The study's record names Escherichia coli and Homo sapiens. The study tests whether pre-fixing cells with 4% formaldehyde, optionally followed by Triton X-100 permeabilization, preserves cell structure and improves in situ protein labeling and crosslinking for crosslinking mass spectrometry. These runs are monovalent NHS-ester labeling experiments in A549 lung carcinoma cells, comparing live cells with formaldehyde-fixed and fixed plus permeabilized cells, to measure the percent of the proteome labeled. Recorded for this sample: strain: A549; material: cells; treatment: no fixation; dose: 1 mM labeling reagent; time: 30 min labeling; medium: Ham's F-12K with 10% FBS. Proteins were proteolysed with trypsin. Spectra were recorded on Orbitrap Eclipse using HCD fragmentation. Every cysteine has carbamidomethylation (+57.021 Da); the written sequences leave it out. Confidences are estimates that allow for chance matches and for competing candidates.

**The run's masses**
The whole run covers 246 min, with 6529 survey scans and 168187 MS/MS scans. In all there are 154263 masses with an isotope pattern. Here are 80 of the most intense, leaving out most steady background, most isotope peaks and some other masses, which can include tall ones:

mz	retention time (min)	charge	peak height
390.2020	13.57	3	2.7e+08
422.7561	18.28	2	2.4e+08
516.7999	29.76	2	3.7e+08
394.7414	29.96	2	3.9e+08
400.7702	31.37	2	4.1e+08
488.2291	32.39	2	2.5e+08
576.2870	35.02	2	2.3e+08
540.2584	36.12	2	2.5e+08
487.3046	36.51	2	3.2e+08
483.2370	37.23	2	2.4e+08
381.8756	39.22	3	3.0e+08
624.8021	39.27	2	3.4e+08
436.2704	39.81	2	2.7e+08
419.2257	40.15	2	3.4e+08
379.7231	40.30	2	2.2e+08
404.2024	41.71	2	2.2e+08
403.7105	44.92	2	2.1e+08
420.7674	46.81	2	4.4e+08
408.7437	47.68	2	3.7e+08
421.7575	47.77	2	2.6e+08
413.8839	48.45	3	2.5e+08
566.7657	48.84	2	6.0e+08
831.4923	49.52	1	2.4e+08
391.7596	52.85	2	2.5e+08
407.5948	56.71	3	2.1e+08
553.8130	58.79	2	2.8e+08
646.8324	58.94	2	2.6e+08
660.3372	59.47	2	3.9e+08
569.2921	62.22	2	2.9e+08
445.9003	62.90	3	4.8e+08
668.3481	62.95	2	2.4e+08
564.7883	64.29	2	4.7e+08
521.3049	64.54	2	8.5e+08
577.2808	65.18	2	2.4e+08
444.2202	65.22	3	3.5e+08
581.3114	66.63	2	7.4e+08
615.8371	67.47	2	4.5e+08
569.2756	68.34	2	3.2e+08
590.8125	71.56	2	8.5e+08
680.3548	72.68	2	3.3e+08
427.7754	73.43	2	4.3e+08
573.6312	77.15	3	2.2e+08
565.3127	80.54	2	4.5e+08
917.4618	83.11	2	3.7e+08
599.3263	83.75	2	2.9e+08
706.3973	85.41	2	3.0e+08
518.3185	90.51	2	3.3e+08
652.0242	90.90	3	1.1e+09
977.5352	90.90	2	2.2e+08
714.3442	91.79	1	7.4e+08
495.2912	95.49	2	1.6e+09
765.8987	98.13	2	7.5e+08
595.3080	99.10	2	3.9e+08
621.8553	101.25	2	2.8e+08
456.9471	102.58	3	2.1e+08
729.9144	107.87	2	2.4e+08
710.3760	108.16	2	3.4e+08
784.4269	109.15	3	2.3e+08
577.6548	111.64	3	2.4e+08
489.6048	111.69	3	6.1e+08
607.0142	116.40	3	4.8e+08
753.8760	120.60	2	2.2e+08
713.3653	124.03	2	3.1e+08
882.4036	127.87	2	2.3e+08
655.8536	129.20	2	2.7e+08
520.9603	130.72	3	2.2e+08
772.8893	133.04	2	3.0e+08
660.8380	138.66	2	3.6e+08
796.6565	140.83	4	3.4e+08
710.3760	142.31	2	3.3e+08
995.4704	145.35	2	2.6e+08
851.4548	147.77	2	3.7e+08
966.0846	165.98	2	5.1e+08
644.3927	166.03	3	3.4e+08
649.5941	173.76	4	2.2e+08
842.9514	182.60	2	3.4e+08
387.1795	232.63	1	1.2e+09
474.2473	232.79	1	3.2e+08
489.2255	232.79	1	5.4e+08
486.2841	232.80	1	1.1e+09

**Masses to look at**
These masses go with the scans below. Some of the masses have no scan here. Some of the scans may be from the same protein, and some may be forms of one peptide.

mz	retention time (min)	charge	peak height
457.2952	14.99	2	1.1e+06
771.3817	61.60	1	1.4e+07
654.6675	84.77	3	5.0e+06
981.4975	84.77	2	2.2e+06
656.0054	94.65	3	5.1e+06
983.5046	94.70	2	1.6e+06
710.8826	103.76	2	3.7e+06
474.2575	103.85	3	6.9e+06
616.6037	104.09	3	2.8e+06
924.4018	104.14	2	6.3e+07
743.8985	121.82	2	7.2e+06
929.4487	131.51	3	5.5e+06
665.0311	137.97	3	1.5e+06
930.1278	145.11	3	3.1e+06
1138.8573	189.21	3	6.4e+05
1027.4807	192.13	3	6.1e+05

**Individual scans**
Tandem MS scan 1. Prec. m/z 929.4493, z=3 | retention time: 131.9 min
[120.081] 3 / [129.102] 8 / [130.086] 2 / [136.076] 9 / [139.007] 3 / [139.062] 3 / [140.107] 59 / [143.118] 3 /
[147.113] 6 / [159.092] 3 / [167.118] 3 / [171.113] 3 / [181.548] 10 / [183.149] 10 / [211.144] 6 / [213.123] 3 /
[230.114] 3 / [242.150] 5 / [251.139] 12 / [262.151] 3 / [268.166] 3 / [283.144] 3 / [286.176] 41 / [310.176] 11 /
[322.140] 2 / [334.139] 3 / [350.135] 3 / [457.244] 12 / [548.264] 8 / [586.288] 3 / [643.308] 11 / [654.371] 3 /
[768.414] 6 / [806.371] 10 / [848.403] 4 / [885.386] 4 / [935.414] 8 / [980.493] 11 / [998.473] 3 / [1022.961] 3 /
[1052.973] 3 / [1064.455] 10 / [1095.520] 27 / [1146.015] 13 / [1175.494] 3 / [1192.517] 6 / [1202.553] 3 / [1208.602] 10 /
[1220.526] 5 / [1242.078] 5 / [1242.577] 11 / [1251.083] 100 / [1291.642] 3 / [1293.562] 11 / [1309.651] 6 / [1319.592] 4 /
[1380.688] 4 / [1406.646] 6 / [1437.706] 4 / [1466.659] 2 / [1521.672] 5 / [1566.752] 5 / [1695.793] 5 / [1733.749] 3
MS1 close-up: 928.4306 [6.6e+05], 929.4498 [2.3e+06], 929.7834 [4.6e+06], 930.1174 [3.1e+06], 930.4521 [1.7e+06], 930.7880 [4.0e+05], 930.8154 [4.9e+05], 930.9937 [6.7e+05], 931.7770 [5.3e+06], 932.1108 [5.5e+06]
Assignment: TK(prop)PIWTRNPDDITQEEYGEFYK (probable)
Interpreted peaks: [(120.081, "imm. F"), (129.102, "y1-H2O"), (130.086, "y1-NH3"), (136.076, "imm. Y"), (147.113, "y1"), (159.092, "imm. W"), (183.149, "internal PI-CO"), (211.144, "internal PI"), (230.114, "internal TQ"), (268.166, "b2-H2O"), (286.176, "b2"), (310.176, "y2"), (334.139, "internal GEF"), (350.135, "internal EYG"), (457.244, "y3"), (586.288, "y4"), (643.308, "y5"), (654.371, "internal PIWTR"), (768.414, "internal PIWTRN"), (806.371, "y6"), (935.414, "y7"), (1052.973, "y17++"), (1064.455, "y8"), (1146.015, "y18++"), (1175.494, "y9-NH3"), (1192.517, "y9"), (1202.553, "y19++"), (1242.078, "y20-H2O++"), (1242.577, "y20-NH3++"), (1251.083, "y20++"), (1293.562, "y10"), (1380.688, "b11"), (1406.646, "y11"), (1521.672, "y12"), (1733.749, "y14")]

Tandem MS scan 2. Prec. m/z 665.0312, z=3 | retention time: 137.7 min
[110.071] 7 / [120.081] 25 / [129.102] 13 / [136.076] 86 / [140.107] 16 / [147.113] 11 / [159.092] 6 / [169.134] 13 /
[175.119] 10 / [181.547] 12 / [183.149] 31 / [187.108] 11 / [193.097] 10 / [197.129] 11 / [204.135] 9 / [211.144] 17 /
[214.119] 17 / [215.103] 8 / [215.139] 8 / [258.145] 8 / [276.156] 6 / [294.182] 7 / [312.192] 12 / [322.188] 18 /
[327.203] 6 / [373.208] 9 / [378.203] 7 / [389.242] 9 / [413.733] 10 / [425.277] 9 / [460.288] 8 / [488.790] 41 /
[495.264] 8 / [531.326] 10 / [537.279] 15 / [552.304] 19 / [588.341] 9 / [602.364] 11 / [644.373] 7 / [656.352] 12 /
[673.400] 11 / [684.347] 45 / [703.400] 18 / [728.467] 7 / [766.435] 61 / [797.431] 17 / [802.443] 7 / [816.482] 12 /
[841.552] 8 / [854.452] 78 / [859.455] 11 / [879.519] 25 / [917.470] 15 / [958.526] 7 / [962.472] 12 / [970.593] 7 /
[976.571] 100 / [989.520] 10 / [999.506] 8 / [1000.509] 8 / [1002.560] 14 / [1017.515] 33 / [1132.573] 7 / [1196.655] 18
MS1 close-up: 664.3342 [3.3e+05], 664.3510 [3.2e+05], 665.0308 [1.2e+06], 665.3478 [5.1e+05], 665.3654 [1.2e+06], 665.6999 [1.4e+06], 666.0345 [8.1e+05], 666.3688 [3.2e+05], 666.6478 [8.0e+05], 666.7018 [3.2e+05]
Assignment: K(prop)HSQFIGYPITLYLEK (possible) or K(prop)HSQFLGYPITLYLEK (possible)
Leucine and isoleucine cannot be told apart here.
Interpreted peaks (first sequence): [(110.071, "imm. H"), (120.081, "imm. F"), (129.102, "y1-H2O"), (136.076, "imm. Y"), (147.113, "y1"), (183.149, "internal PI-CO"), (197.129, "internal IT-H2O"), (211.144, "internal PI"), (215.139, "internal IT"), (258.145, "y2-H2O"), (276.156, "y2"), (294.182, "internal PIT-H2O"), (312.192, "internal PIT"), (322.188, "b2"), (378.203, "internal TLY"), (389.242, "y3"), (425.277, "internal PITL"), (488.790, "y8++"), (537.279, "b4"), (552.304, "y4"), (588.341, "internal PITLY"), (656.352, "a5"), (684.347, "b5"), (766.435, "y6"), (797.431, "b6"), (854.452, "b7"), (879.519, "y7"), (976.571, "y8"), (989.520, "a8"), (999.506, "b8-H2O"), (1000.509, "b8-H2O isotope"), (1017.515, "b8"), (1196.655, "y10")]

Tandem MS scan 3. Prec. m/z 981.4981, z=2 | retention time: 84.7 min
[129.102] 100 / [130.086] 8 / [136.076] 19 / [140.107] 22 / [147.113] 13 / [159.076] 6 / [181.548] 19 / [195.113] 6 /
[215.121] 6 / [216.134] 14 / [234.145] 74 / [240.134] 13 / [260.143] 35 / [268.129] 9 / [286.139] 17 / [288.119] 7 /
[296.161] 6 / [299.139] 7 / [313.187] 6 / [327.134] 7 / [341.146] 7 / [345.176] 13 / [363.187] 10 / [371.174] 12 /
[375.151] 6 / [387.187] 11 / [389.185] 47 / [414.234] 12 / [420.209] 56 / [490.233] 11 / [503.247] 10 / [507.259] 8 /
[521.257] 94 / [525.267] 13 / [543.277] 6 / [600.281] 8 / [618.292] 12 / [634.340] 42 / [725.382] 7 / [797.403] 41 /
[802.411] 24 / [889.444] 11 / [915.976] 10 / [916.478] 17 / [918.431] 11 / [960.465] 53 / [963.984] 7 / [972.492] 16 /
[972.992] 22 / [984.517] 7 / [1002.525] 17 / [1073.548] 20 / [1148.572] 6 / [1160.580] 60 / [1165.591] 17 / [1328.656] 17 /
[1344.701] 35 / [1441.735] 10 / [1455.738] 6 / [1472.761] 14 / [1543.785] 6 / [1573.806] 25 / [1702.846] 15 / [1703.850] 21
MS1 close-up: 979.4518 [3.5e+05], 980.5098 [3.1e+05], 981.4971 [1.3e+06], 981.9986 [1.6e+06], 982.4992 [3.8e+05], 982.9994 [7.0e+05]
Assignment: MKETQK(prop)SIYYITGESK (probable)
Interpreted peaks: [(129.102, "y1-H2O"), (130.086, "y1-NH3"), (136.076, "imm. Y"), (147.113, "y1"), (159.076, "internal TG"), (216.134, "y2-H2O"), (234.145, "y2"), (260.143, "b2"), (288.119, "internal TGE"), (299.139, "internal YY-CO"), (313.187, "internal QK(prop)"), (327.134, "internal YY"), (345.176, "y3-H2O"), (363.187, "y3"), (371.174, "b3-H2O"), (375.151, "internal TGES"), (389.185, "b3"), (414.234, "internal TQK(prop)"), (420.209, "y4"), (490.233, "b4"), (503.247, "y5-H2O"), (521.257, "y5"), (543.277, "internal ETQK(prop)"), (600.281, "b5-H2O"), (618.292, "b5"), (634.340, "y6"), (797.403, "y7"), (802.411, "b6"), (889.444, "b7"), (915.976, "y15++"), (916.478, "y15++ isotope"), (960.465, "y8"), (972.492, "parent-H2O++"), (972.992, "parent-NH3++"), (984.517, "b8-H2O"), (1002.525, "b8"), (1073.548, "y9"), (1148.572, "b9-NH3"), (1160.580, "y10"), (1165.591, "b9"), (1328.656, "b10"), (1344.701, "y11"), (1441.735, "b11"), (1455.738, "y12-NH3"), (1472.761, "y12"), (1573.806, "y13"), (1702.846, "y14"), (1703.850, "y14 isotope")]

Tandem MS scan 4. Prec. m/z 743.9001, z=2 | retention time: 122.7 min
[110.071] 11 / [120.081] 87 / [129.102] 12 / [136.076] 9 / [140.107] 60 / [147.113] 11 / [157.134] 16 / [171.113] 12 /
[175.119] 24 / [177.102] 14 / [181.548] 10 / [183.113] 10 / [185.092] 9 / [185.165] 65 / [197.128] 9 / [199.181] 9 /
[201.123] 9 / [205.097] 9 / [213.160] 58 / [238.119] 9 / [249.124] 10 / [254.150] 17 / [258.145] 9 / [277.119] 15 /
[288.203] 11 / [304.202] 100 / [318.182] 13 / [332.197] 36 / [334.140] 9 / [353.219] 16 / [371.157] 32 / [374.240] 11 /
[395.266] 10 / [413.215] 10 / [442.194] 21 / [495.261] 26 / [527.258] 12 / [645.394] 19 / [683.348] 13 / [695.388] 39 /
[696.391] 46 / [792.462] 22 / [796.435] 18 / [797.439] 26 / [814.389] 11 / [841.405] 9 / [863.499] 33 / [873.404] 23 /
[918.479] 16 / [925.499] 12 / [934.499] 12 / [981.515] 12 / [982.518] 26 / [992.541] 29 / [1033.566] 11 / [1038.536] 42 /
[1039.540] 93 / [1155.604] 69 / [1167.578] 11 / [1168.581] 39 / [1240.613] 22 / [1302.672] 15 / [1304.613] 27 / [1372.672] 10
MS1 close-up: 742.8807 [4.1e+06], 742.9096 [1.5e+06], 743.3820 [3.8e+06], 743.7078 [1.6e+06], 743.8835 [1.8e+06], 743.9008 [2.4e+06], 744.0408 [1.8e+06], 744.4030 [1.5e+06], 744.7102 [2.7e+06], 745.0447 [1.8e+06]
Assignment: K(prop)FYEAFSK(prop)NLK (probable)
Interpreted peaks: [(120.081, "imm. F"), (129.102, "y1-H2O"), (136.076, "imm. Y"), (147.113, "y1"), (157.134, "a1"), (304.202, "a2"), (332.197, "b2"), (374.240, "y3"), (495.261, "b3"), (645.394, "y5"), (792.462, "y6"), (863.499, "y7"), (992.541, "y8"), (1155.604, "y9"), (1302.672, "y10")]

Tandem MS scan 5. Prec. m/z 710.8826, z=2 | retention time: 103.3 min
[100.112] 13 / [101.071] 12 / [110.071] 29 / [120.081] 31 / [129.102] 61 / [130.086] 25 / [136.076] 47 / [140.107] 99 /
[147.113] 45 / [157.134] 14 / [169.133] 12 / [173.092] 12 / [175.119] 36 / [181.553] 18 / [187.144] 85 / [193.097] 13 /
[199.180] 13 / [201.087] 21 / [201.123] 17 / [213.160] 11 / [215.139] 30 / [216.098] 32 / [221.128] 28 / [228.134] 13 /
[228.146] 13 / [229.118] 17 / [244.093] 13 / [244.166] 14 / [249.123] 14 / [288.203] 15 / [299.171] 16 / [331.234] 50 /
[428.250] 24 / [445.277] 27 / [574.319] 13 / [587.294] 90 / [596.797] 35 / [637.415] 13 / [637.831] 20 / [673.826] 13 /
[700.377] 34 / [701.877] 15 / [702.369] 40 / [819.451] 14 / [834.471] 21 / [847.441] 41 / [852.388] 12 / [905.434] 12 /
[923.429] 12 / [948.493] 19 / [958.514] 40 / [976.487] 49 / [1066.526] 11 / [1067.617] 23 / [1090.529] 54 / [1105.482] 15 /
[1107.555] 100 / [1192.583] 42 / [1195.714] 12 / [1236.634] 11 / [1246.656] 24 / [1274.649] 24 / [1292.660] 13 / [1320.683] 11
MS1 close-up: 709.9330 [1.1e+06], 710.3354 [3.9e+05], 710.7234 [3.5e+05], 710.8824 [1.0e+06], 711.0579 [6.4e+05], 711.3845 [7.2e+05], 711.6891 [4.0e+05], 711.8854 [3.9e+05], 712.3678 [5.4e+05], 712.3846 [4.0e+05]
Assignment: RAPFDLFENK(prop)K (probable)
Interpreted peaks: [(120.081, "imm. F"), (129.102, "y1-H2O"), (130.086, "y1-NH3"), (147.113, "y1"), (228.146, "b2"), (331.234, "y2"), (428.250, "y3-NH3"), (445.277, "y3"), (574.319, "y4"), (587.294, "b5"), (637.831, "b10++"), (700.377, "b6"), (701.877, "parent-H2O++"), (702.369, "parent-NH3++"), (819.451, "a7"), (834.471, "y6"), (847.441, "b7"), (948.493, "a8"), (976.487, "b8"), (1090.529, "b9"), (1246.656, "y10-H2O"), (1274.649, "b10")]

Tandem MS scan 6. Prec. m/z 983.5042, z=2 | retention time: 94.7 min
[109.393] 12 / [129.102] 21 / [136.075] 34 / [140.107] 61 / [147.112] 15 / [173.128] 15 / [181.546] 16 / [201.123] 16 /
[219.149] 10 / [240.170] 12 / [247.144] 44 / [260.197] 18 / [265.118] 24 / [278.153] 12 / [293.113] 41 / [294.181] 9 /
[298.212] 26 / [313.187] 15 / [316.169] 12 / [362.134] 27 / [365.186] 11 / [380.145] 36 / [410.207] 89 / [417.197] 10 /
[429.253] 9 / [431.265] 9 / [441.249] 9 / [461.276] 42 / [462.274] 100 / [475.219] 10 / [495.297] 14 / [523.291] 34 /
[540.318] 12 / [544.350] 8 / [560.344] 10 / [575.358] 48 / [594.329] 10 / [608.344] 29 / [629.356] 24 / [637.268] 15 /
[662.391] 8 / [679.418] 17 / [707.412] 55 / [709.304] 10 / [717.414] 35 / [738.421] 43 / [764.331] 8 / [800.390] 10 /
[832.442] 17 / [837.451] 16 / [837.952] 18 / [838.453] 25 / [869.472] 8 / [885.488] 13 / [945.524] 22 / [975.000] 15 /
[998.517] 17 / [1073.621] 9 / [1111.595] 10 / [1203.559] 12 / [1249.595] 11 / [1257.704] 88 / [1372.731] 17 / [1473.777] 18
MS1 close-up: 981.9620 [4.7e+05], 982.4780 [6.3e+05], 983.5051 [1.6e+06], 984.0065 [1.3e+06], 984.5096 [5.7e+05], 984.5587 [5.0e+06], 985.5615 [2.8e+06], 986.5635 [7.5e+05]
Assignment: YESLTDPSKLDSGK(prop)ELK (probable)
Interpreted peaks: [(129.102, "y1-H2O"), (136.075, "imm. Y"), (147.112, "y1"), (260.197, "y2"), (265.118, "a2"), (293.113, "b2"), (313.187, "internal PSK"), (362.134, "b3-H2O"), (380.145, "b3"), (417.197, "internal SLTD"), (475.219, "b4-H2O"), (629.356, "y11++"), (709.304, "b6"), (717.414, "y6"), (832.442, "y7"), (837.451, "y15++"), (837.952, "y15++ isotope"), (838.453, "y15++ 2nd isotope"), (945.524, "y8"), (1073.621, "y9"), (1249.595, "b11"), (1257.704, "y11"), (1372.731, "y12"), (1473.777, "y13")]

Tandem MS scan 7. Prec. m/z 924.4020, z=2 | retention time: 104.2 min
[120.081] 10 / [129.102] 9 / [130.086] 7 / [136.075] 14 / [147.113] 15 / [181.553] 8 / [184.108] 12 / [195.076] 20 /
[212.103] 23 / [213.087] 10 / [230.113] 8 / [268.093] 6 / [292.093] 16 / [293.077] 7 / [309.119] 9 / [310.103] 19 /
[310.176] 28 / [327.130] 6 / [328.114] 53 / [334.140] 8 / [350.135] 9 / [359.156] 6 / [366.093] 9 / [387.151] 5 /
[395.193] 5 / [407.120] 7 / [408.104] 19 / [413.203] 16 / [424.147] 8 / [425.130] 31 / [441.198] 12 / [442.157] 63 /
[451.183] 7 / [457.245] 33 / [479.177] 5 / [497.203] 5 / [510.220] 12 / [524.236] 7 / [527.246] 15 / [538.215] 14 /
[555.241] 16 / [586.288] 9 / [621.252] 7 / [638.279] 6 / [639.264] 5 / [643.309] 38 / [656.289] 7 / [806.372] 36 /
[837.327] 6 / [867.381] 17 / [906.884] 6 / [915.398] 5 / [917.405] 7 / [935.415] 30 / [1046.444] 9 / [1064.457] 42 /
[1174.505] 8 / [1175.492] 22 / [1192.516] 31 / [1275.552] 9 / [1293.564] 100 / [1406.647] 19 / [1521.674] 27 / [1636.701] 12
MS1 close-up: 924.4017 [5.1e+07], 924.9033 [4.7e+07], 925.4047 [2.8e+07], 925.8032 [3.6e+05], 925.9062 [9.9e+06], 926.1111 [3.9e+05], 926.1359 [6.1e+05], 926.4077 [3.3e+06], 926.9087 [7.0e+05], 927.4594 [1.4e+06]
Compared with scan 1, the neutral mass is about 938.54 Da lighter. The peaks in common include that scan's y5, y6, y7, y8, y9, y10, y11 and y12. Moved by the same mass: scan 1's b11 to 442.157 (b4 here).
Assignment: NPDDITQEEYGEFYK (confident)
Interpreted peaks: [(120.081, "imm. F"), (129.102, "y1-H2O"), (130.086, "y1-NH3"), (136.075, "imm. Y"), (147.113, "y1"), (184.108, "a2"), (195.076, "b2-NH3"), (212.103, "b2"), (213.087, "internal PD"), (230.113, "internal TQ"), (309.119, "b3-H2O"), (310.103, "b3-NH3"), (310.176, "y2"), (327.130, "b3"), (328.114, "internal PDD"), (334.140, "internal GEF"), (350.135, "internal EYG"), (359.156, "internal TQE"), (387.151, "internal QEE"), (424.147, "b4-H2O"), (425.130, "b4-NH3"), (441.198, "internal PDDI"), (442.157, "b4"), (457.245, "y3"), (479.177, "internal EEYG"), (497.203, "internal YGEF"), (527.246, "a5"), (538.215, "b5-NH3"), (555.241, "b5"), (586.288, "y4"), (638.279, "b6-H2O"), (639.264, "b6-NH3"), (643.309, "y5"), (656.289, "b6"), (806.372, "y6"), (867.381, "y14++"), (915.398, "parent-H2O++"), (917.405, "y7-H2O"), (935.415, "y7"), (1046.444, "y8-H2O"), (1064.457, "y8"), (1174.505, "y9-H2O"), (1175.492, "y9-NH3"), (1192.516, "y9"), (1275.552, "y10-H2O"), (1293.564, "y10"), (1406.647, "y11"), (1521.674, "y12"), (1636.701, "y13")]

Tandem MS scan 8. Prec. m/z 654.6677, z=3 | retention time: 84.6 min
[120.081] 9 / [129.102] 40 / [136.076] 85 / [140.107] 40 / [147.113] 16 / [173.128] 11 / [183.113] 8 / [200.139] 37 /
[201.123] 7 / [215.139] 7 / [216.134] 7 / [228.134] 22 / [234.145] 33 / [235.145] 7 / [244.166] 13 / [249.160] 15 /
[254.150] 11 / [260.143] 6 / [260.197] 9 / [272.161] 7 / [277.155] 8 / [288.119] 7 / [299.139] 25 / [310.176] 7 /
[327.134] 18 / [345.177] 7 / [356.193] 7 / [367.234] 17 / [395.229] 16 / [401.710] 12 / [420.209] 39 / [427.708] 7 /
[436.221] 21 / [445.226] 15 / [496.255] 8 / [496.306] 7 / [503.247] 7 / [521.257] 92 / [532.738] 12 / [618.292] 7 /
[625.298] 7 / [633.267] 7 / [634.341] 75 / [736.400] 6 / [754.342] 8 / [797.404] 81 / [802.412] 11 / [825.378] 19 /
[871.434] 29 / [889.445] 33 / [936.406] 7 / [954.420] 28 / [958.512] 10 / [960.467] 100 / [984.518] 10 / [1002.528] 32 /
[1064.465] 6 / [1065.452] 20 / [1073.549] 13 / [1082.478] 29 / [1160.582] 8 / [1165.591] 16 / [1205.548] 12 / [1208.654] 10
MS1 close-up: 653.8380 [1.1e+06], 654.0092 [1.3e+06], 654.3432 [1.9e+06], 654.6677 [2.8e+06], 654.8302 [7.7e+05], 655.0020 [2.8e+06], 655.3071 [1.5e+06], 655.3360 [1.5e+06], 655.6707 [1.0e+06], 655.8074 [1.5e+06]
The same neutral mass as scan 3, in a different charge state and at about the same time. Recurring here: scan 3's y2, y4, y5, y6, y7, y8, y9 and y10.
Assignment: MKETQK(prop)SIYYITGESK (probable)
Interpreted peaks: [(129.102, "y1-H2O"), (136.076, "imm. Y"), (147.113, "y1"), (173.128, "internal SI-CO"), (183.113, "internal SI-H2O"), (201.123, "internal SI"), (215.139, "internal IT"), (216.134, "y2-H2O"), (234.145, "y2"), (244.166, "internal K(prop)S-CO"), (249.160, "internal IY-CO"), (254.150, "internal K(prop)S-H2O"), (260.143, "b2"), (272.161, "internal K(prop)S"), (277.155, "internal IY"), (288.119, "internal TGE"), (299.139, "internal YY-CO"), (327.134, "internal YY"), (345.177, "y3-H2O"), (401.710, "b6++"), (420.209, "y4"), (436.221, "b7-H2O++"), (445.226, "b7++"), (503.247, "y5-H2O"), (521.257, "y5"), (618.292, "b5"), (634.341, "y6"), (797.404, "y7"), (802.412, "b6"), (871.434, "b7-H2O"), (889.445, "b7"), (960.467, "y8"), (984.518, "b8-H2O"), (1002.528, "b8"), (1073.549, "y9"), (1160.582, "y10"), (1165.591, "b9")]

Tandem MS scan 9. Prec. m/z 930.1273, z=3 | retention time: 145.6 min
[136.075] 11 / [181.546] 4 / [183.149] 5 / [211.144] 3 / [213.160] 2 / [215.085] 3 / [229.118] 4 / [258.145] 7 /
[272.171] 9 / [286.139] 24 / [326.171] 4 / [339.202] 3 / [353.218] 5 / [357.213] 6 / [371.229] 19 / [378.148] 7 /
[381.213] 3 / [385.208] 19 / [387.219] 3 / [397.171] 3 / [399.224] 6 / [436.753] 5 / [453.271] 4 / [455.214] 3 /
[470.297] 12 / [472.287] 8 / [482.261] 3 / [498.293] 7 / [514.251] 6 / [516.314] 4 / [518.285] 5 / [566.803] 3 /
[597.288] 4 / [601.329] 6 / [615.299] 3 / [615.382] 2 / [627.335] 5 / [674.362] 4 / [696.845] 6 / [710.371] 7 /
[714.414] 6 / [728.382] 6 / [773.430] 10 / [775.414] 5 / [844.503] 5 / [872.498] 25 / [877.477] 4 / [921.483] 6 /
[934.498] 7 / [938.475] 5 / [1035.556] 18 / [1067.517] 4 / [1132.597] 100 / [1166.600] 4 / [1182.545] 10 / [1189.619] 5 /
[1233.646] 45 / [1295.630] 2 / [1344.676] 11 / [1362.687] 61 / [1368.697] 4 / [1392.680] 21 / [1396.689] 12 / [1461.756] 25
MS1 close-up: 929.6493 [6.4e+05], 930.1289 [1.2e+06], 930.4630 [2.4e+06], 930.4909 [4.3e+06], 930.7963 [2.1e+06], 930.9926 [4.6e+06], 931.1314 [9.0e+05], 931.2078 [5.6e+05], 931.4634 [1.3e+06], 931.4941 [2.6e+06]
Assignment: K(prop)RGFEVVYMTEPIDEYCVQQLK (probable)
Interpreted peaks: [(136.075, "imm. Y"), (326.171, "internal PID"), (371.229, "y3-NH3"), (387.219, "b6++"), (436.753, "b7++"), (455.214, "internal EPID"), (516.314, "y4"), (518.285, "b8++"), (615.382, "y5"), (674.362, "b5"), (696.845, "y11++"), (773.430, "b6"), (775.414, "y6"), (844.503, "a7"), (872.498, "b7"), (938.475, "y7"), (1035.556, "b8"), (1067.517, "y8"), (1166.600, "b9"), (1182.545, "y9"), (1295.630, "y10"), (1368.697, "a11"), (1392.680, "y11"), (1396.689, "b11")]

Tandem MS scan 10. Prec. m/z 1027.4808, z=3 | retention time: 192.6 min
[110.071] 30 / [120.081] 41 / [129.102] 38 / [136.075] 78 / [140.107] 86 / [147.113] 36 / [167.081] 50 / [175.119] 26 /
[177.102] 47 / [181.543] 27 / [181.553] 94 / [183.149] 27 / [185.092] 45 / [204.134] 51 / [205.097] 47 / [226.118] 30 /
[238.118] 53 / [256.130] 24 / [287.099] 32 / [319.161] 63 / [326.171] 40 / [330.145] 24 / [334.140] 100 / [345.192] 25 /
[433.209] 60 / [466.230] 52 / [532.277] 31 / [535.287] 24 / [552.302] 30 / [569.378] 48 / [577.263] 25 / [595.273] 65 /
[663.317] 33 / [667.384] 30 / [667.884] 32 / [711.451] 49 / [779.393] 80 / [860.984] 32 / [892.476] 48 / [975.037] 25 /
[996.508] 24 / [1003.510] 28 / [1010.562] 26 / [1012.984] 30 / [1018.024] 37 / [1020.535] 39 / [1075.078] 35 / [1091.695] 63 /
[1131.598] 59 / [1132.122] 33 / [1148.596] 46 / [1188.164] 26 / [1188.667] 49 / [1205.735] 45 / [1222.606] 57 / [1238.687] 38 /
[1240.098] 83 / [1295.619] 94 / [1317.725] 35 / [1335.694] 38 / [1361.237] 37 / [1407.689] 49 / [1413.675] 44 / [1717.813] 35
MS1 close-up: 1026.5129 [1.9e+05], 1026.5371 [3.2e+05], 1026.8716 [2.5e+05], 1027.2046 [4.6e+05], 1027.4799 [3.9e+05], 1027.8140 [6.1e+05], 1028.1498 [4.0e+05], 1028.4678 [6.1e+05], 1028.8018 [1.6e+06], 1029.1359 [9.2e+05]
Assignment: GFEVVYMTEPIDEYCVQQLK(prop)EFDGK (probable)
Interpreted peaks: [(120.081, "imm. F"), (129.102, "y1-H2O"), (136.075, "imm. Y"), (147.113, "y1"), (177.102, "a2"), (204.134, "y2"), (205.097, "b2"), (319.161, "y3"), (326.171, "internal PID"), (334.140, "b3"), (433.209, "b4"), (466.230, "y4"), (532.277, "b5"), (577.263, "y5-H2O"), (595.273, "y5"), (779.393, "y6"), (892.476, "y7"), (1003.510, "y8-NH3"), (1012.984, "y16++"), (1020.535, "y8"), (1148.596, "y9"), (1407.689, "y11")]

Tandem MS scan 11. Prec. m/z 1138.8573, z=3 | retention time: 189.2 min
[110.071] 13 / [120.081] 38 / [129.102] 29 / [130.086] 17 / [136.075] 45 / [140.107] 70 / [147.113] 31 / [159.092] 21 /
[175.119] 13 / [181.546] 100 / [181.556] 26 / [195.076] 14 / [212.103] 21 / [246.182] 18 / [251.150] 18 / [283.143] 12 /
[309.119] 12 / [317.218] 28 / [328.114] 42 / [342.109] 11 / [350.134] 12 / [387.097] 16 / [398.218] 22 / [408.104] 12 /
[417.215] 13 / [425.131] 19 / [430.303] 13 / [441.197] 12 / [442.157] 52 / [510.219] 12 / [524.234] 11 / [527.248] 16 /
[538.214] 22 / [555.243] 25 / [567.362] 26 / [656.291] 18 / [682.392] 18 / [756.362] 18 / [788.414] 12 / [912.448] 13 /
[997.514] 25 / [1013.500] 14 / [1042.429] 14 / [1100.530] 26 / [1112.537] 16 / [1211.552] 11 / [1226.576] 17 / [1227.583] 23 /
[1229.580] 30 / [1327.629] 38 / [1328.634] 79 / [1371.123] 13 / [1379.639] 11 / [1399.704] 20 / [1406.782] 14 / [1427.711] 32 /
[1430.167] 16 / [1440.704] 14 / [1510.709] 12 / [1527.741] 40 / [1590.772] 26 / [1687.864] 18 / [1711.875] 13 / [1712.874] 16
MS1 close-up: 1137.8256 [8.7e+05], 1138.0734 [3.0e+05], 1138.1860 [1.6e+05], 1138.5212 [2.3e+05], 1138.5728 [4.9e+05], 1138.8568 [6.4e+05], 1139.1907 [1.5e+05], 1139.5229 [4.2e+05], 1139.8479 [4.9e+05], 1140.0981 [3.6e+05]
Assignment: NPDDITQEEYGEFYK(prop)SLTNDWEDHLAVK isolated at M+2 (probable)
Interpreted peaks: [(110.071, "imm. H"), (120.081, "imm. F"), (129.102, "y1-H2O"), (130.086, "y1-NH3"), (136.075, "imm. Y"), (147.113, "y1"), (159.092, "imm. W"), (195.076, "b2-NH3"), (212.103, "b2"), (246.182, "y2"), (251.150, "internal HL"), (309.119, "b3-H2O"), (317.218, "y3"), (328.114, "internal PDD"), (350.134, "internal EYG"), (425.131, "b4-NH3"), (430.303, "y4"), (441.197, "internal PDDI"), (442.157, "b4"), (527.248, "a5"), (538.214, "b5-NH3"), (555.243, "b5"), (567.362, "y5"), (656.291, "b6"), (682.392, "y6"), (997.514, "y8"), (1042.429, "b9"), (1112.537, "y9"), (1226.576, "y10"), (1227.583, "y10 isotope"), (1327.629, "y11"), (1328.634, "y11 isotope"), (1440.704, "y12"), (1510.709, "y13-NH3"), (1527.741, "y13"), (1711.875, "y14"), (1712.874, "y14 isotope")]

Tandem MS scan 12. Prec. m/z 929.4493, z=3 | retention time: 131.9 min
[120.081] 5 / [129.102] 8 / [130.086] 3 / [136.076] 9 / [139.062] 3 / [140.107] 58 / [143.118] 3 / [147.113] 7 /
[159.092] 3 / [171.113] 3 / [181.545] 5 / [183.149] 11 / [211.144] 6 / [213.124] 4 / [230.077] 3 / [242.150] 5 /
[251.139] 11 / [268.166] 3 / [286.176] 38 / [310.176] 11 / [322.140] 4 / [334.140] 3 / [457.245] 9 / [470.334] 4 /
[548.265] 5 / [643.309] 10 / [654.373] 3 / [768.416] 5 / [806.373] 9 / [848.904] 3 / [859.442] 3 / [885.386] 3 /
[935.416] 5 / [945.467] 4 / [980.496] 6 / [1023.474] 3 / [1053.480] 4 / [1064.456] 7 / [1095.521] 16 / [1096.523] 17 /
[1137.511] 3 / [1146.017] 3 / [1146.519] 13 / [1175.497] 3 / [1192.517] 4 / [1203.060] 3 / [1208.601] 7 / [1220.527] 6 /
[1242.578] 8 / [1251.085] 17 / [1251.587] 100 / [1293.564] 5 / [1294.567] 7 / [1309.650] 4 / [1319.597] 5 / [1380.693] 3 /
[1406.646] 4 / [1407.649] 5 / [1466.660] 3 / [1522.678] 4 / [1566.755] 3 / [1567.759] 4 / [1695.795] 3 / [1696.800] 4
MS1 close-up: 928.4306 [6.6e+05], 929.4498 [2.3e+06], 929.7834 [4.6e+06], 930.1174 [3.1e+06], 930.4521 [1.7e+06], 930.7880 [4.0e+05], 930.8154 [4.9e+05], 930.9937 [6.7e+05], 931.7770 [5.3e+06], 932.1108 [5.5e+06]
The same precursor as scan 1 and at about the same time. Recurring here: that scan's y6, y7, y8, y9, y10, y11, y18++ and y20++.
Assignment: TK(prop)PIWTRNPDDITQEEYGEFYK (probable)
Interpreted peaks: [(120.081, "imm. F"), (129.102, "y1-H2O"), (130.086, "y1-NH3"), (136.076, "imm. Y"), (147.113, "y1"), (159.092, "imm. W"), (268.166, "b2-H2O"), (286.176, "b2"), (310.176, "y2"), (334.140, "internal GEF"), (457.245, "y3"), (643.309, "y5"), (654.373, "internal PIWTR"), (768.416, "internal PIWTRN"), (806.373, "y6"), (935.416, "y7"), (1064.456, "y8"), (1137.511, "y18-NH3++"), (1146.017, "y18++"), (1175.497, "y9-NH3"), (1192.517, "y9"), (1242.578, "y20-NH3++"), (1251.085, "y20++"), (1293.564, "y10"), (1294.567, "y10 isotope"), (1380.693, "b11"), (1406.646, "y11"), (1407.649, "y11 isotope")]

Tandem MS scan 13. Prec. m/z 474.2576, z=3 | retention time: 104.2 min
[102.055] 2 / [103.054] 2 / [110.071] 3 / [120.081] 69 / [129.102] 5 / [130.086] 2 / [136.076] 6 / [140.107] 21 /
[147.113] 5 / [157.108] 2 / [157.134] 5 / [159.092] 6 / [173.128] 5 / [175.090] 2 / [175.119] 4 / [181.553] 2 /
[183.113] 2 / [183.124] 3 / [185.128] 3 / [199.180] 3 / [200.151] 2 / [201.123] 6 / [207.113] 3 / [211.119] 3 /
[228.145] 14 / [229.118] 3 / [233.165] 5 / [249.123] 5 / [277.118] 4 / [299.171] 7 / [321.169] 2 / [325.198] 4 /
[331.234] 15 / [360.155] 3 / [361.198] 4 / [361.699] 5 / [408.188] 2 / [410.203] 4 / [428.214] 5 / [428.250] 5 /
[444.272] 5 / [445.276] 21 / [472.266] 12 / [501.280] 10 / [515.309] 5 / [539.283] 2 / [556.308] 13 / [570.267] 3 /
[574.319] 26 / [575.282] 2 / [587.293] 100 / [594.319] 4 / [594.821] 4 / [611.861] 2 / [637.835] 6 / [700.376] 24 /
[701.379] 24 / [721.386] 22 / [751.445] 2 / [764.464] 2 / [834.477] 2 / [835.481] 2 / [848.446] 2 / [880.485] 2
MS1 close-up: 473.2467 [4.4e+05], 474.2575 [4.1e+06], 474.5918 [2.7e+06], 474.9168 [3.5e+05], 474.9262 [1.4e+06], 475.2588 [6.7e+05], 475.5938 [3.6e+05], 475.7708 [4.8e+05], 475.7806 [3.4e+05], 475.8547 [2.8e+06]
Same neutral mass as scan 5, in a different charge state. Recurring here: that scan's b5, b6, b10++, y1, y2, y3, y4 and y6.
Assignment: RAPFDLFENK(prop)K (probable)
Interpreted peaks: [(102.055, "imm. E"), (120.081, "imm. F"), (129.102, "y1-H2O"), (130.086, "y1-NH3"), (147.113, "y1"), (200.151, "a2"), (201.123, "internal DL-CO"), (211.119, "b2-NH3"), (228.145, "b2"), (229.118, "internal DL"), (249.123, "internal FE-CO"), (277.118, "internal FE"), (299.171, "internal NK(prop)"), (325.198, "b3"), (331.234, "y2"), (360.155, "internal PFD"), (361.198, "y5++"), (410.203, "internal ENK(prop)-H2O"), (428.214, "internal ENK(prop)"), (428.250, "y3-NH3"), (444.272, "a4"), (445.276, "y3"), (472.266, "b4"), (556.308, "y4-H2O"), (570.267, "b5-NH3"), (574.319, "y4"), (575.282, "internal FENK(prop)"), (587.293, "b5"), (637.835, "b10++"), (700.376, "b6"), (721.386, "y5"), (834.477, "y6")]

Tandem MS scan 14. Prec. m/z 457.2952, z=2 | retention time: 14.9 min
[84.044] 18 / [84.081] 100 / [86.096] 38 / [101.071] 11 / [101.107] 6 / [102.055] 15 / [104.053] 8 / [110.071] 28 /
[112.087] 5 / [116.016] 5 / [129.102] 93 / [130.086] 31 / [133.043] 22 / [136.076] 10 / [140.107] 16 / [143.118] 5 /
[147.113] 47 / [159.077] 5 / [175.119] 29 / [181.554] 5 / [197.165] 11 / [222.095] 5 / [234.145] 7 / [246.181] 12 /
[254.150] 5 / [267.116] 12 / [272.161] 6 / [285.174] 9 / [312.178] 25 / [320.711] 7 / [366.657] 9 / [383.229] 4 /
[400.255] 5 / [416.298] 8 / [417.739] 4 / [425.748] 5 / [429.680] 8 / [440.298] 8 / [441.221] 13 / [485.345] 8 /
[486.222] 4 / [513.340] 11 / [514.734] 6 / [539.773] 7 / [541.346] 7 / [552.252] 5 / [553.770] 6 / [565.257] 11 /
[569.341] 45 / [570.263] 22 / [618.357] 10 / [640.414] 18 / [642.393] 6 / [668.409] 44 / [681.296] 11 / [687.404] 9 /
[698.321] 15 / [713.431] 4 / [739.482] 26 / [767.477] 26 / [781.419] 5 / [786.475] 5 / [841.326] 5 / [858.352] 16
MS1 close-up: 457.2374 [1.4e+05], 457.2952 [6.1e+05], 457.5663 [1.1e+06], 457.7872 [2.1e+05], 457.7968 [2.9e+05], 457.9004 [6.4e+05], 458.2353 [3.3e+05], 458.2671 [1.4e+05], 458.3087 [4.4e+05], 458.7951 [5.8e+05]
Assignment: RVK(prop)EVVK (probable)
Interpreted peaks: [(84.044, "imm. E-H2O"), (84.081, "imm. K-NH3"), (101.107, "imm. K"), (102.055, "imm. E"), (112.087, "imm. R-NH3"), (129.102, "y1-H2O"), (130.086, "y1-NH3"), (147.113, "y1"), (246.181, "y2"), (285.174, "b4++"), (440.298, "b3"), (541.346, "a4"), (569.341, "b4"), (640.414, "a5"), (668.409, "b5"), (739.482, "a6"), (767.477, "b6")]

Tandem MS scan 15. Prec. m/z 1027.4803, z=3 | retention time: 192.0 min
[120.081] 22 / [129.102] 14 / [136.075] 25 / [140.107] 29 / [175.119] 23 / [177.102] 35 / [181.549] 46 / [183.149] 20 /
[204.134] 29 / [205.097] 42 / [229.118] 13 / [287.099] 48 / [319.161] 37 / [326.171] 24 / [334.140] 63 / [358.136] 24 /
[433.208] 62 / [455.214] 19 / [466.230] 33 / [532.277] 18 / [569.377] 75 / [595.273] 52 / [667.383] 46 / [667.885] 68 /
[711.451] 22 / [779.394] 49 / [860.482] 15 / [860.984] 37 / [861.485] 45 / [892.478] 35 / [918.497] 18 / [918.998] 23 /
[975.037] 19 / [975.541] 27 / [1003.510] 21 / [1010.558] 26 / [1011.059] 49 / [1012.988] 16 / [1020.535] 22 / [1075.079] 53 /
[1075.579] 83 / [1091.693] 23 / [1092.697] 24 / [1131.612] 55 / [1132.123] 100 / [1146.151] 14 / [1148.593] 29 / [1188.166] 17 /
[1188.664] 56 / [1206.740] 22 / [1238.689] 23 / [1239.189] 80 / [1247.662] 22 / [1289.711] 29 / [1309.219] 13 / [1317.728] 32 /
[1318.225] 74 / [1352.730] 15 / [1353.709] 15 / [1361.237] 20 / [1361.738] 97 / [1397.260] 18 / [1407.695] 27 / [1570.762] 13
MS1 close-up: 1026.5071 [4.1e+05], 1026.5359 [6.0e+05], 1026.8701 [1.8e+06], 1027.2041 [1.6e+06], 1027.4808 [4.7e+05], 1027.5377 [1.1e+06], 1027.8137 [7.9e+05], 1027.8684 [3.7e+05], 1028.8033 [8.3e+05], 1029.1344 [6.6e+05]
The same precursor as scan 10. The peaks in common include that scan's y4, y5, y6, y7, y8, y9, y11 and y16++.
Assignment: GFEVVYMTEPIDEYCVQQLK(prop)EFDGK (probable)
Interpreted peaks: [(120.081, "imm. F"), (129.102, "y1-H2O"), (136.075, "imm. Y"), (177.102, "a2"), (204.134, "y2"), (205.097, "b2"), (319.161, "y3"), (326.171, "internal PID"), (334.140, "b3"), (433.208, "b4"), (455.214, "internal EPID"), (466.230, "y4"), (532.277, "b5"), (595.273, "y5"), (779.394, "y6"), (892.478, "y7"), (1003.510, "y8-NH3"), (1012.988, "y16++"), (1020.535, "y8"), (1148.593, "y9"), (1247.662, "y10"), (1407.695, "y11"), (1570.762, "y12")]

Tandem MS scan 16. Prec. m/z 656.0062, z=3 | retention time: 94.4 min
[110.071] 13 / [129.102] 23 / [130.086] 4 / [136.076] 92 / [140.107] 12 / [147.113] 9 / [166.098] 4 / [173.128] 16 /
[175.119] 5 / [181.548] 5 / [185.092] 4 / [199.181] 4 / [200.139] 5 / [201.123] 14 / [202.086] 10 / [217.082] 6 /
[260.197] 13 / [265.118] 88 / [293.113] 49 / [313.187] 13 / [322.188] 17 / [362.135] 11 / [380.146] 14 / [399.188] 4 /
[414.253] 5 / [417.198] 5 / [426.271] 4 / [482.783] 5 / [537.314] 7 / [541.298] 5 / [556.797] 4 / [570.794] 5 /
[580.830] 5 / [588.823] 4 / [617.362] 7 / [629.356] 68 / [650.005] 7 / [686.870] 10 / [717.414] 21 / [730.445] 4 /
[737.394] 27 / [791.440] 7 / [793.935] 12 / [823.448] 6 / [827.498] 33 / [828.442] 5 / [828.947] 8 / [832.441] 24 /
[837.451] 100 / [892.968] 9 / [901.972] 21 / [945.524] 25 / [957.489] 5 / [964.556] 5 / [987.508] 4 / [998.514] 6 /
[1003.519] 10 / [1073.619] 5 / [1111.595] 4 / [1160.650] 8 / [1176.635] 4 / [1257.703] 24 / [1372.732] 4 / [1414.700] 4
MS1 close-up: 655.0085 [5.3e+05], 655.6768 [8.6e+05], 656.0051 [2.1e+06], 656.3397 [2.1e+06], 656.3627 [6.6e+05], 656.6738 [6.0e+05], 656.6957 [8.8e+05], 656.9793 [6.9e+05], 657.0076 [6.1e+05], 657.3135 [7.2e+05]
The same neutral mass as scan 6, at another charge and at about the same time. The peaks in common include scan 6's y6, y7, y8, y9, y11, y11++, y12 and y15++.
Assignment: YESLTDPSKLDSGK(prop)ELK (probable)
Interpreted peaks: [(129.102, "y1-H2O"), (130.086, "y1-NH3"), (136.076, "imm. Y"), (147.113, "y1"), (173.128, "internal SL-CO"), (185.092, "internal PS"), (201.123, "internal SL"), (217.082, "internal ES"), (260.197, "y2"), (265.118, "a2"), (293.113, "b2"), (313.187, "internal PSK"), (362.135, "b3-H2O"), (380.146, "b3"), (417.198, "internal SLTD"), (426.271, "internal PSKL"), (537.314, "y9++"), (541.298, "internal PSKLD"), (580.830, "y10++"), (629.356, "y11++"), (650.005, "parent-H2O+++"), (686.870, "y12++"), (717.414, "y6"), (737.394, "y13++"), (793.935, "y14++"), (828.442, "y15-H2O++"), (828.947, "y15-H2O++ isotope"), (832.441, "y7"), (837.451, "y15++"), (892.968, "y16-H2O++"), (901.972, "y16++"), (945.524, "y8"), (1073.619, "y9"), (1160.650, "y10"), (1257.703, "y11"), (1372.732, "y12")]

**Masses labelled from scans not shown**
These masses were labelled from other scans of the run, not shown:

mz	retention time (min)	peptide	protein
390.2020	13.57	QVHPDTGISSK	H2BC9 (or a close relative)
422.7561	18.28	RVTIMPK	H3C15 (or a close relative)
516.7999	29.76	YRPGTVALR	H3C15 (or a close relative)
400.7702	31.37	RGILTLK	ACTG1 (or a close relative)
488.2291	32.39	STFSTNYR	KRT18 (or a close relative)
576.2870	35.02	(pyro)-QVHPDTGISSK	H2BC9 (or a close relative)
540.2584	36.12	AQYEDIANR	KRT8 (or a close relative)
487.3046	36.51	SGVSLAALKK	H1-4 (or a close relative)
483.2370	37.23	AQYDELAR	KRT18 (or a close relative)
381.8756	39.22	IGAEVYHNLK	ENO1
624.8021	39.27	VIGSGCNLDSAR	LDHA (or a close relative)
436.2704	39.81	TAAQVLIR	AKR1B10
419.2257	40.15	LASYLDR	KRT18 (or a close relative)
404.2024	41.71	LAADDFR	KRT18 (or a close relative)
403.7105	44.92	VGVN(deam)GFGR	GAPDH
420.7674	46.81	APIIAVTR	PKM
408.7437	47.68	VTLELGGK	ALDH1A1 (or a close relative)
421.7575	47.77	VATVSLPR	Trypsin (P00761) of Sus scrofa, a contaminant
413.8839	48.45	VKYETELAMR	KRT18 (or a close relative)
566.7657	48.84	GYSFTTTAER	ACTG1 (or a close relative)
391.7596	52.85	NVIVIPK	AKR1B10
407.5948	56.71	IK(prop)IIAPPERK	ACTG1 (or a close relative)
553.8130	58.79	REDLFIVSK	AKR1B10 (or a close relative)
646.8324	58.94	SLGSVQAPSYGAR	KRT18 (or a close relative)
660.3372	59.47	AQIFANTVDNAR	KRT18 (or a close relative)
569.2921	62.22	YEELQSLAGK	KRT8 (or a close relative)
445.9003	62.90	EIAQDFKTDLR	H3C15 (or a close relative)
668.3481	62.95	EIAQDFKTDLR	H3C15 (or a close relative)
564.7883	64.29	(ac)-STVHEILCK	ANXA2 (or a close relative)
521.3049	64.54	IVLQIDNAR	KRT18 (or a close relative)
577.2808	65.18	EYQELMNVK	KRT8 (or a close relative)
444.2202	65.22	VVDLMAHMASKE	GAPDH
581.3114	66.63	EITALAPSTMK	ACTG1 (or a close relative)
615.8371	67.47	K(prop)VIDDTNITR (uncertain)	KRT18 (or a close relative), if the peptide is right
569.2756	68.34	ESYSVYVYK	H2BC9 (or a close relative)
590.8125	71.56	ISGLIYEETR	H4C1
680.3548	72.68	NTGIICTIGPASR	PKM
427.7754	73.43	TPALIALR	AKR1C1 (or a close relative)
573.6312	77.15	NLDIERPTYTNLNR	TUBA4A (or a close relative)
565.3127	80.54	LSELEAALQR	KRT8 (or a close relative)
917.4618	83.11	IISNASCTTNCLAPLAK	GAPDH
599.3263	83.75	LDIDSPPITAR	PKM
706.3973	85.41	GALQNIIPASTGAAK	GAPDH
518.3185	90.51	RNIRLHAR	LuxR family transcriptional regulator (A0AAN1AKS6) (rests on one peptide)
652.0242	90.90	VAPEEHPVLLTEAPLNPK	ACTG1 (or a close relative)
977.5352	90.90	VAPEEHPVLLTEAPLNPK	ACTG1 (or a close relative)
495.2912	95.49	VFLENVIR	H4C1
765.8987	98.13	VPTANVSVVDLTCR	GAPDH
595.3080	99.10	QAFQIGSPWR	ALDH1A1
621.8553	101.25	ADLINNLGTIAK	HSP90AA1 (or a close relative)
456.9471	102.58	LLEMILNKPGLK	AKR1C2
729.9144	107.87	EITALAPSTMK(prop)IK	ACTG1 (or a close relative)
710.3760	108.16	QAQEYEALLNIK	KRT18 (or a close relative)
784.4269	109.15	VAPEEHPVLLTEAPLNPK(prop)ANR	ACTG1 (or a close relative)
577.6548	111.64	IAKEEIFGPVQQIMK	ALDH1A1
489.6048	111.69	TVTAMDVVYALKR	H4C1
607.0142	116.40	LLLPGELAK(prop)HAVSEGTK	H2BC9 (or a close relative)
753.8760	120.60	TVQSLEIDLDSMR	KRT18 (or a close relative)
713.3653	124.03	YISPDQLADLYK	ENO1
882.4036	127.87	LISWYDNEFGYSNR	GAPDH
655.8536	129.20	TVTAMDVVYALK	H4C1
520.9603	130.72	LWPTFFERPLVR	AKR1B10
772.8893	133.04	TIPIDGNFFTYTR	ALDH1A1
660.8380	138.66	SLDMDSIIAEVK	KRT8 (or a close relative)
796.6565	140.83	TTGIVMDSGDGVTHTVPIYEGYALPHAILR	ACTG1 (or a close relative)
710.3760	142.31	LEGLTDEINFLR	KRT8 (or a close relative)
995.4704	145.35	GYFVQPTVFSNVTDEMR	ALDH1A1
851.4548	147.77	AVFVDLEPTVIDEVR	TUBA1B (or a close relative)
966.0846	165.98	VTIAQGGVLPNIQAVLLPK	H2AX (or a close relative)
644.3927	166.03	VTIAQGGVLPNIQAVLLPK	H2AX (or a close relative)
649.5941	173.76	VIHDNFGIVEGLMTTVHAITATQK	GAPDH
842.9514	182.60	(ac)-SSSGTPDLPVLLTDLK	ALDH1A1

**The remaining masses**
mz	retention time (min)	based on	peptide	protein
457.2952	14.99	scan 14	RVK(prop)EVVK	HSP90AB1 (or a close relative)
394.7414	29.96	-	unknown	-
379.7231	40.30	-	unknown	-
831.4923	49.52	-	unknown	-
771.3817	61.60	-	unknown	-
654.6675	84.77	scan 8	MKETQK(prop)SIYYITGESK	HSP90AB1
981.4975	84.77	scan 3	MKETQK(prop)SIYYITGESK	HSP90AB1
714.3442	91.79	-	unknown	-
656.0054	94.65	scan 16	YESLTDPSKLDSGK(prop)ELK	HSP90AB1 (or a close relative)
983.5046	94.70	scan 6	YESLTDPSKLDSGK(prop)ELK	HSP90AB1 (or a close relative)
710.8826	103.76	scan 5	RAPFDLFENK(prop)K	HSP90AB1 (or a close relative)
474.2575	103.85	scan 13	RAPFDLFENK(prop)K	HSP90AB1 (or a close relative)
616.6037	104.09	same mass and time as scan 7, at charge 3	NPDDITQEEYGEFYK	HSP90AB1
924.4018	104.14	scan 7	NPDDITQEEYGEFYK	HSP90AB1
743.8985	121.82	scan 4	K(prop)FYEAFSK(prop)NLK	HSP90AB1
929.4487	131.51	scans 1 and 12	TK(prop)PIWTRNPDDITQEEYGEFYK	HSP90AB1
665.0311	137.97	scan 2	K(prop)HSQFIGYPITLYLEK (I or L uncertain)	HSP90AB1 (or a close relative)
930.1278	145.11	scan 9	K(prop)RGFEVVYMTEPIDEYCVQQLK	HSP90AB1
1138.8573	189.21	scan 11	NPDDITQEEYGEFYK(prop)SLTNDWEDHLAVK isolated at M+2	HSP90AB1
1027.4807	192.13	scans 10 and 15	GFEVVYMTEPIDEYCVQQLK(prop)EFDGK	HSP90AB1 (or a close relative)
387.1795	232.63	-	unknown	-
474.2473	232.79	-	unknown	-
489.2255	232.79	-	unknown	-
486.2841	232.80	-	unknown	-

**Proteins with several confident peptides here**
- Scans 1, 2, 3, 4, 5, 6, 7, 8, 9, 10, 11, 12, 13, 14, 15 and 16: 11 peptides of Heat shock protein HSP 90-beta (HSP90AB1, P08238). These scans cover residues 56-72, 197-219, 285-319, 338-348, 428-438, 476-491 and 505-531 of its 724 residues. 5 of the peptides could also come from a close relative.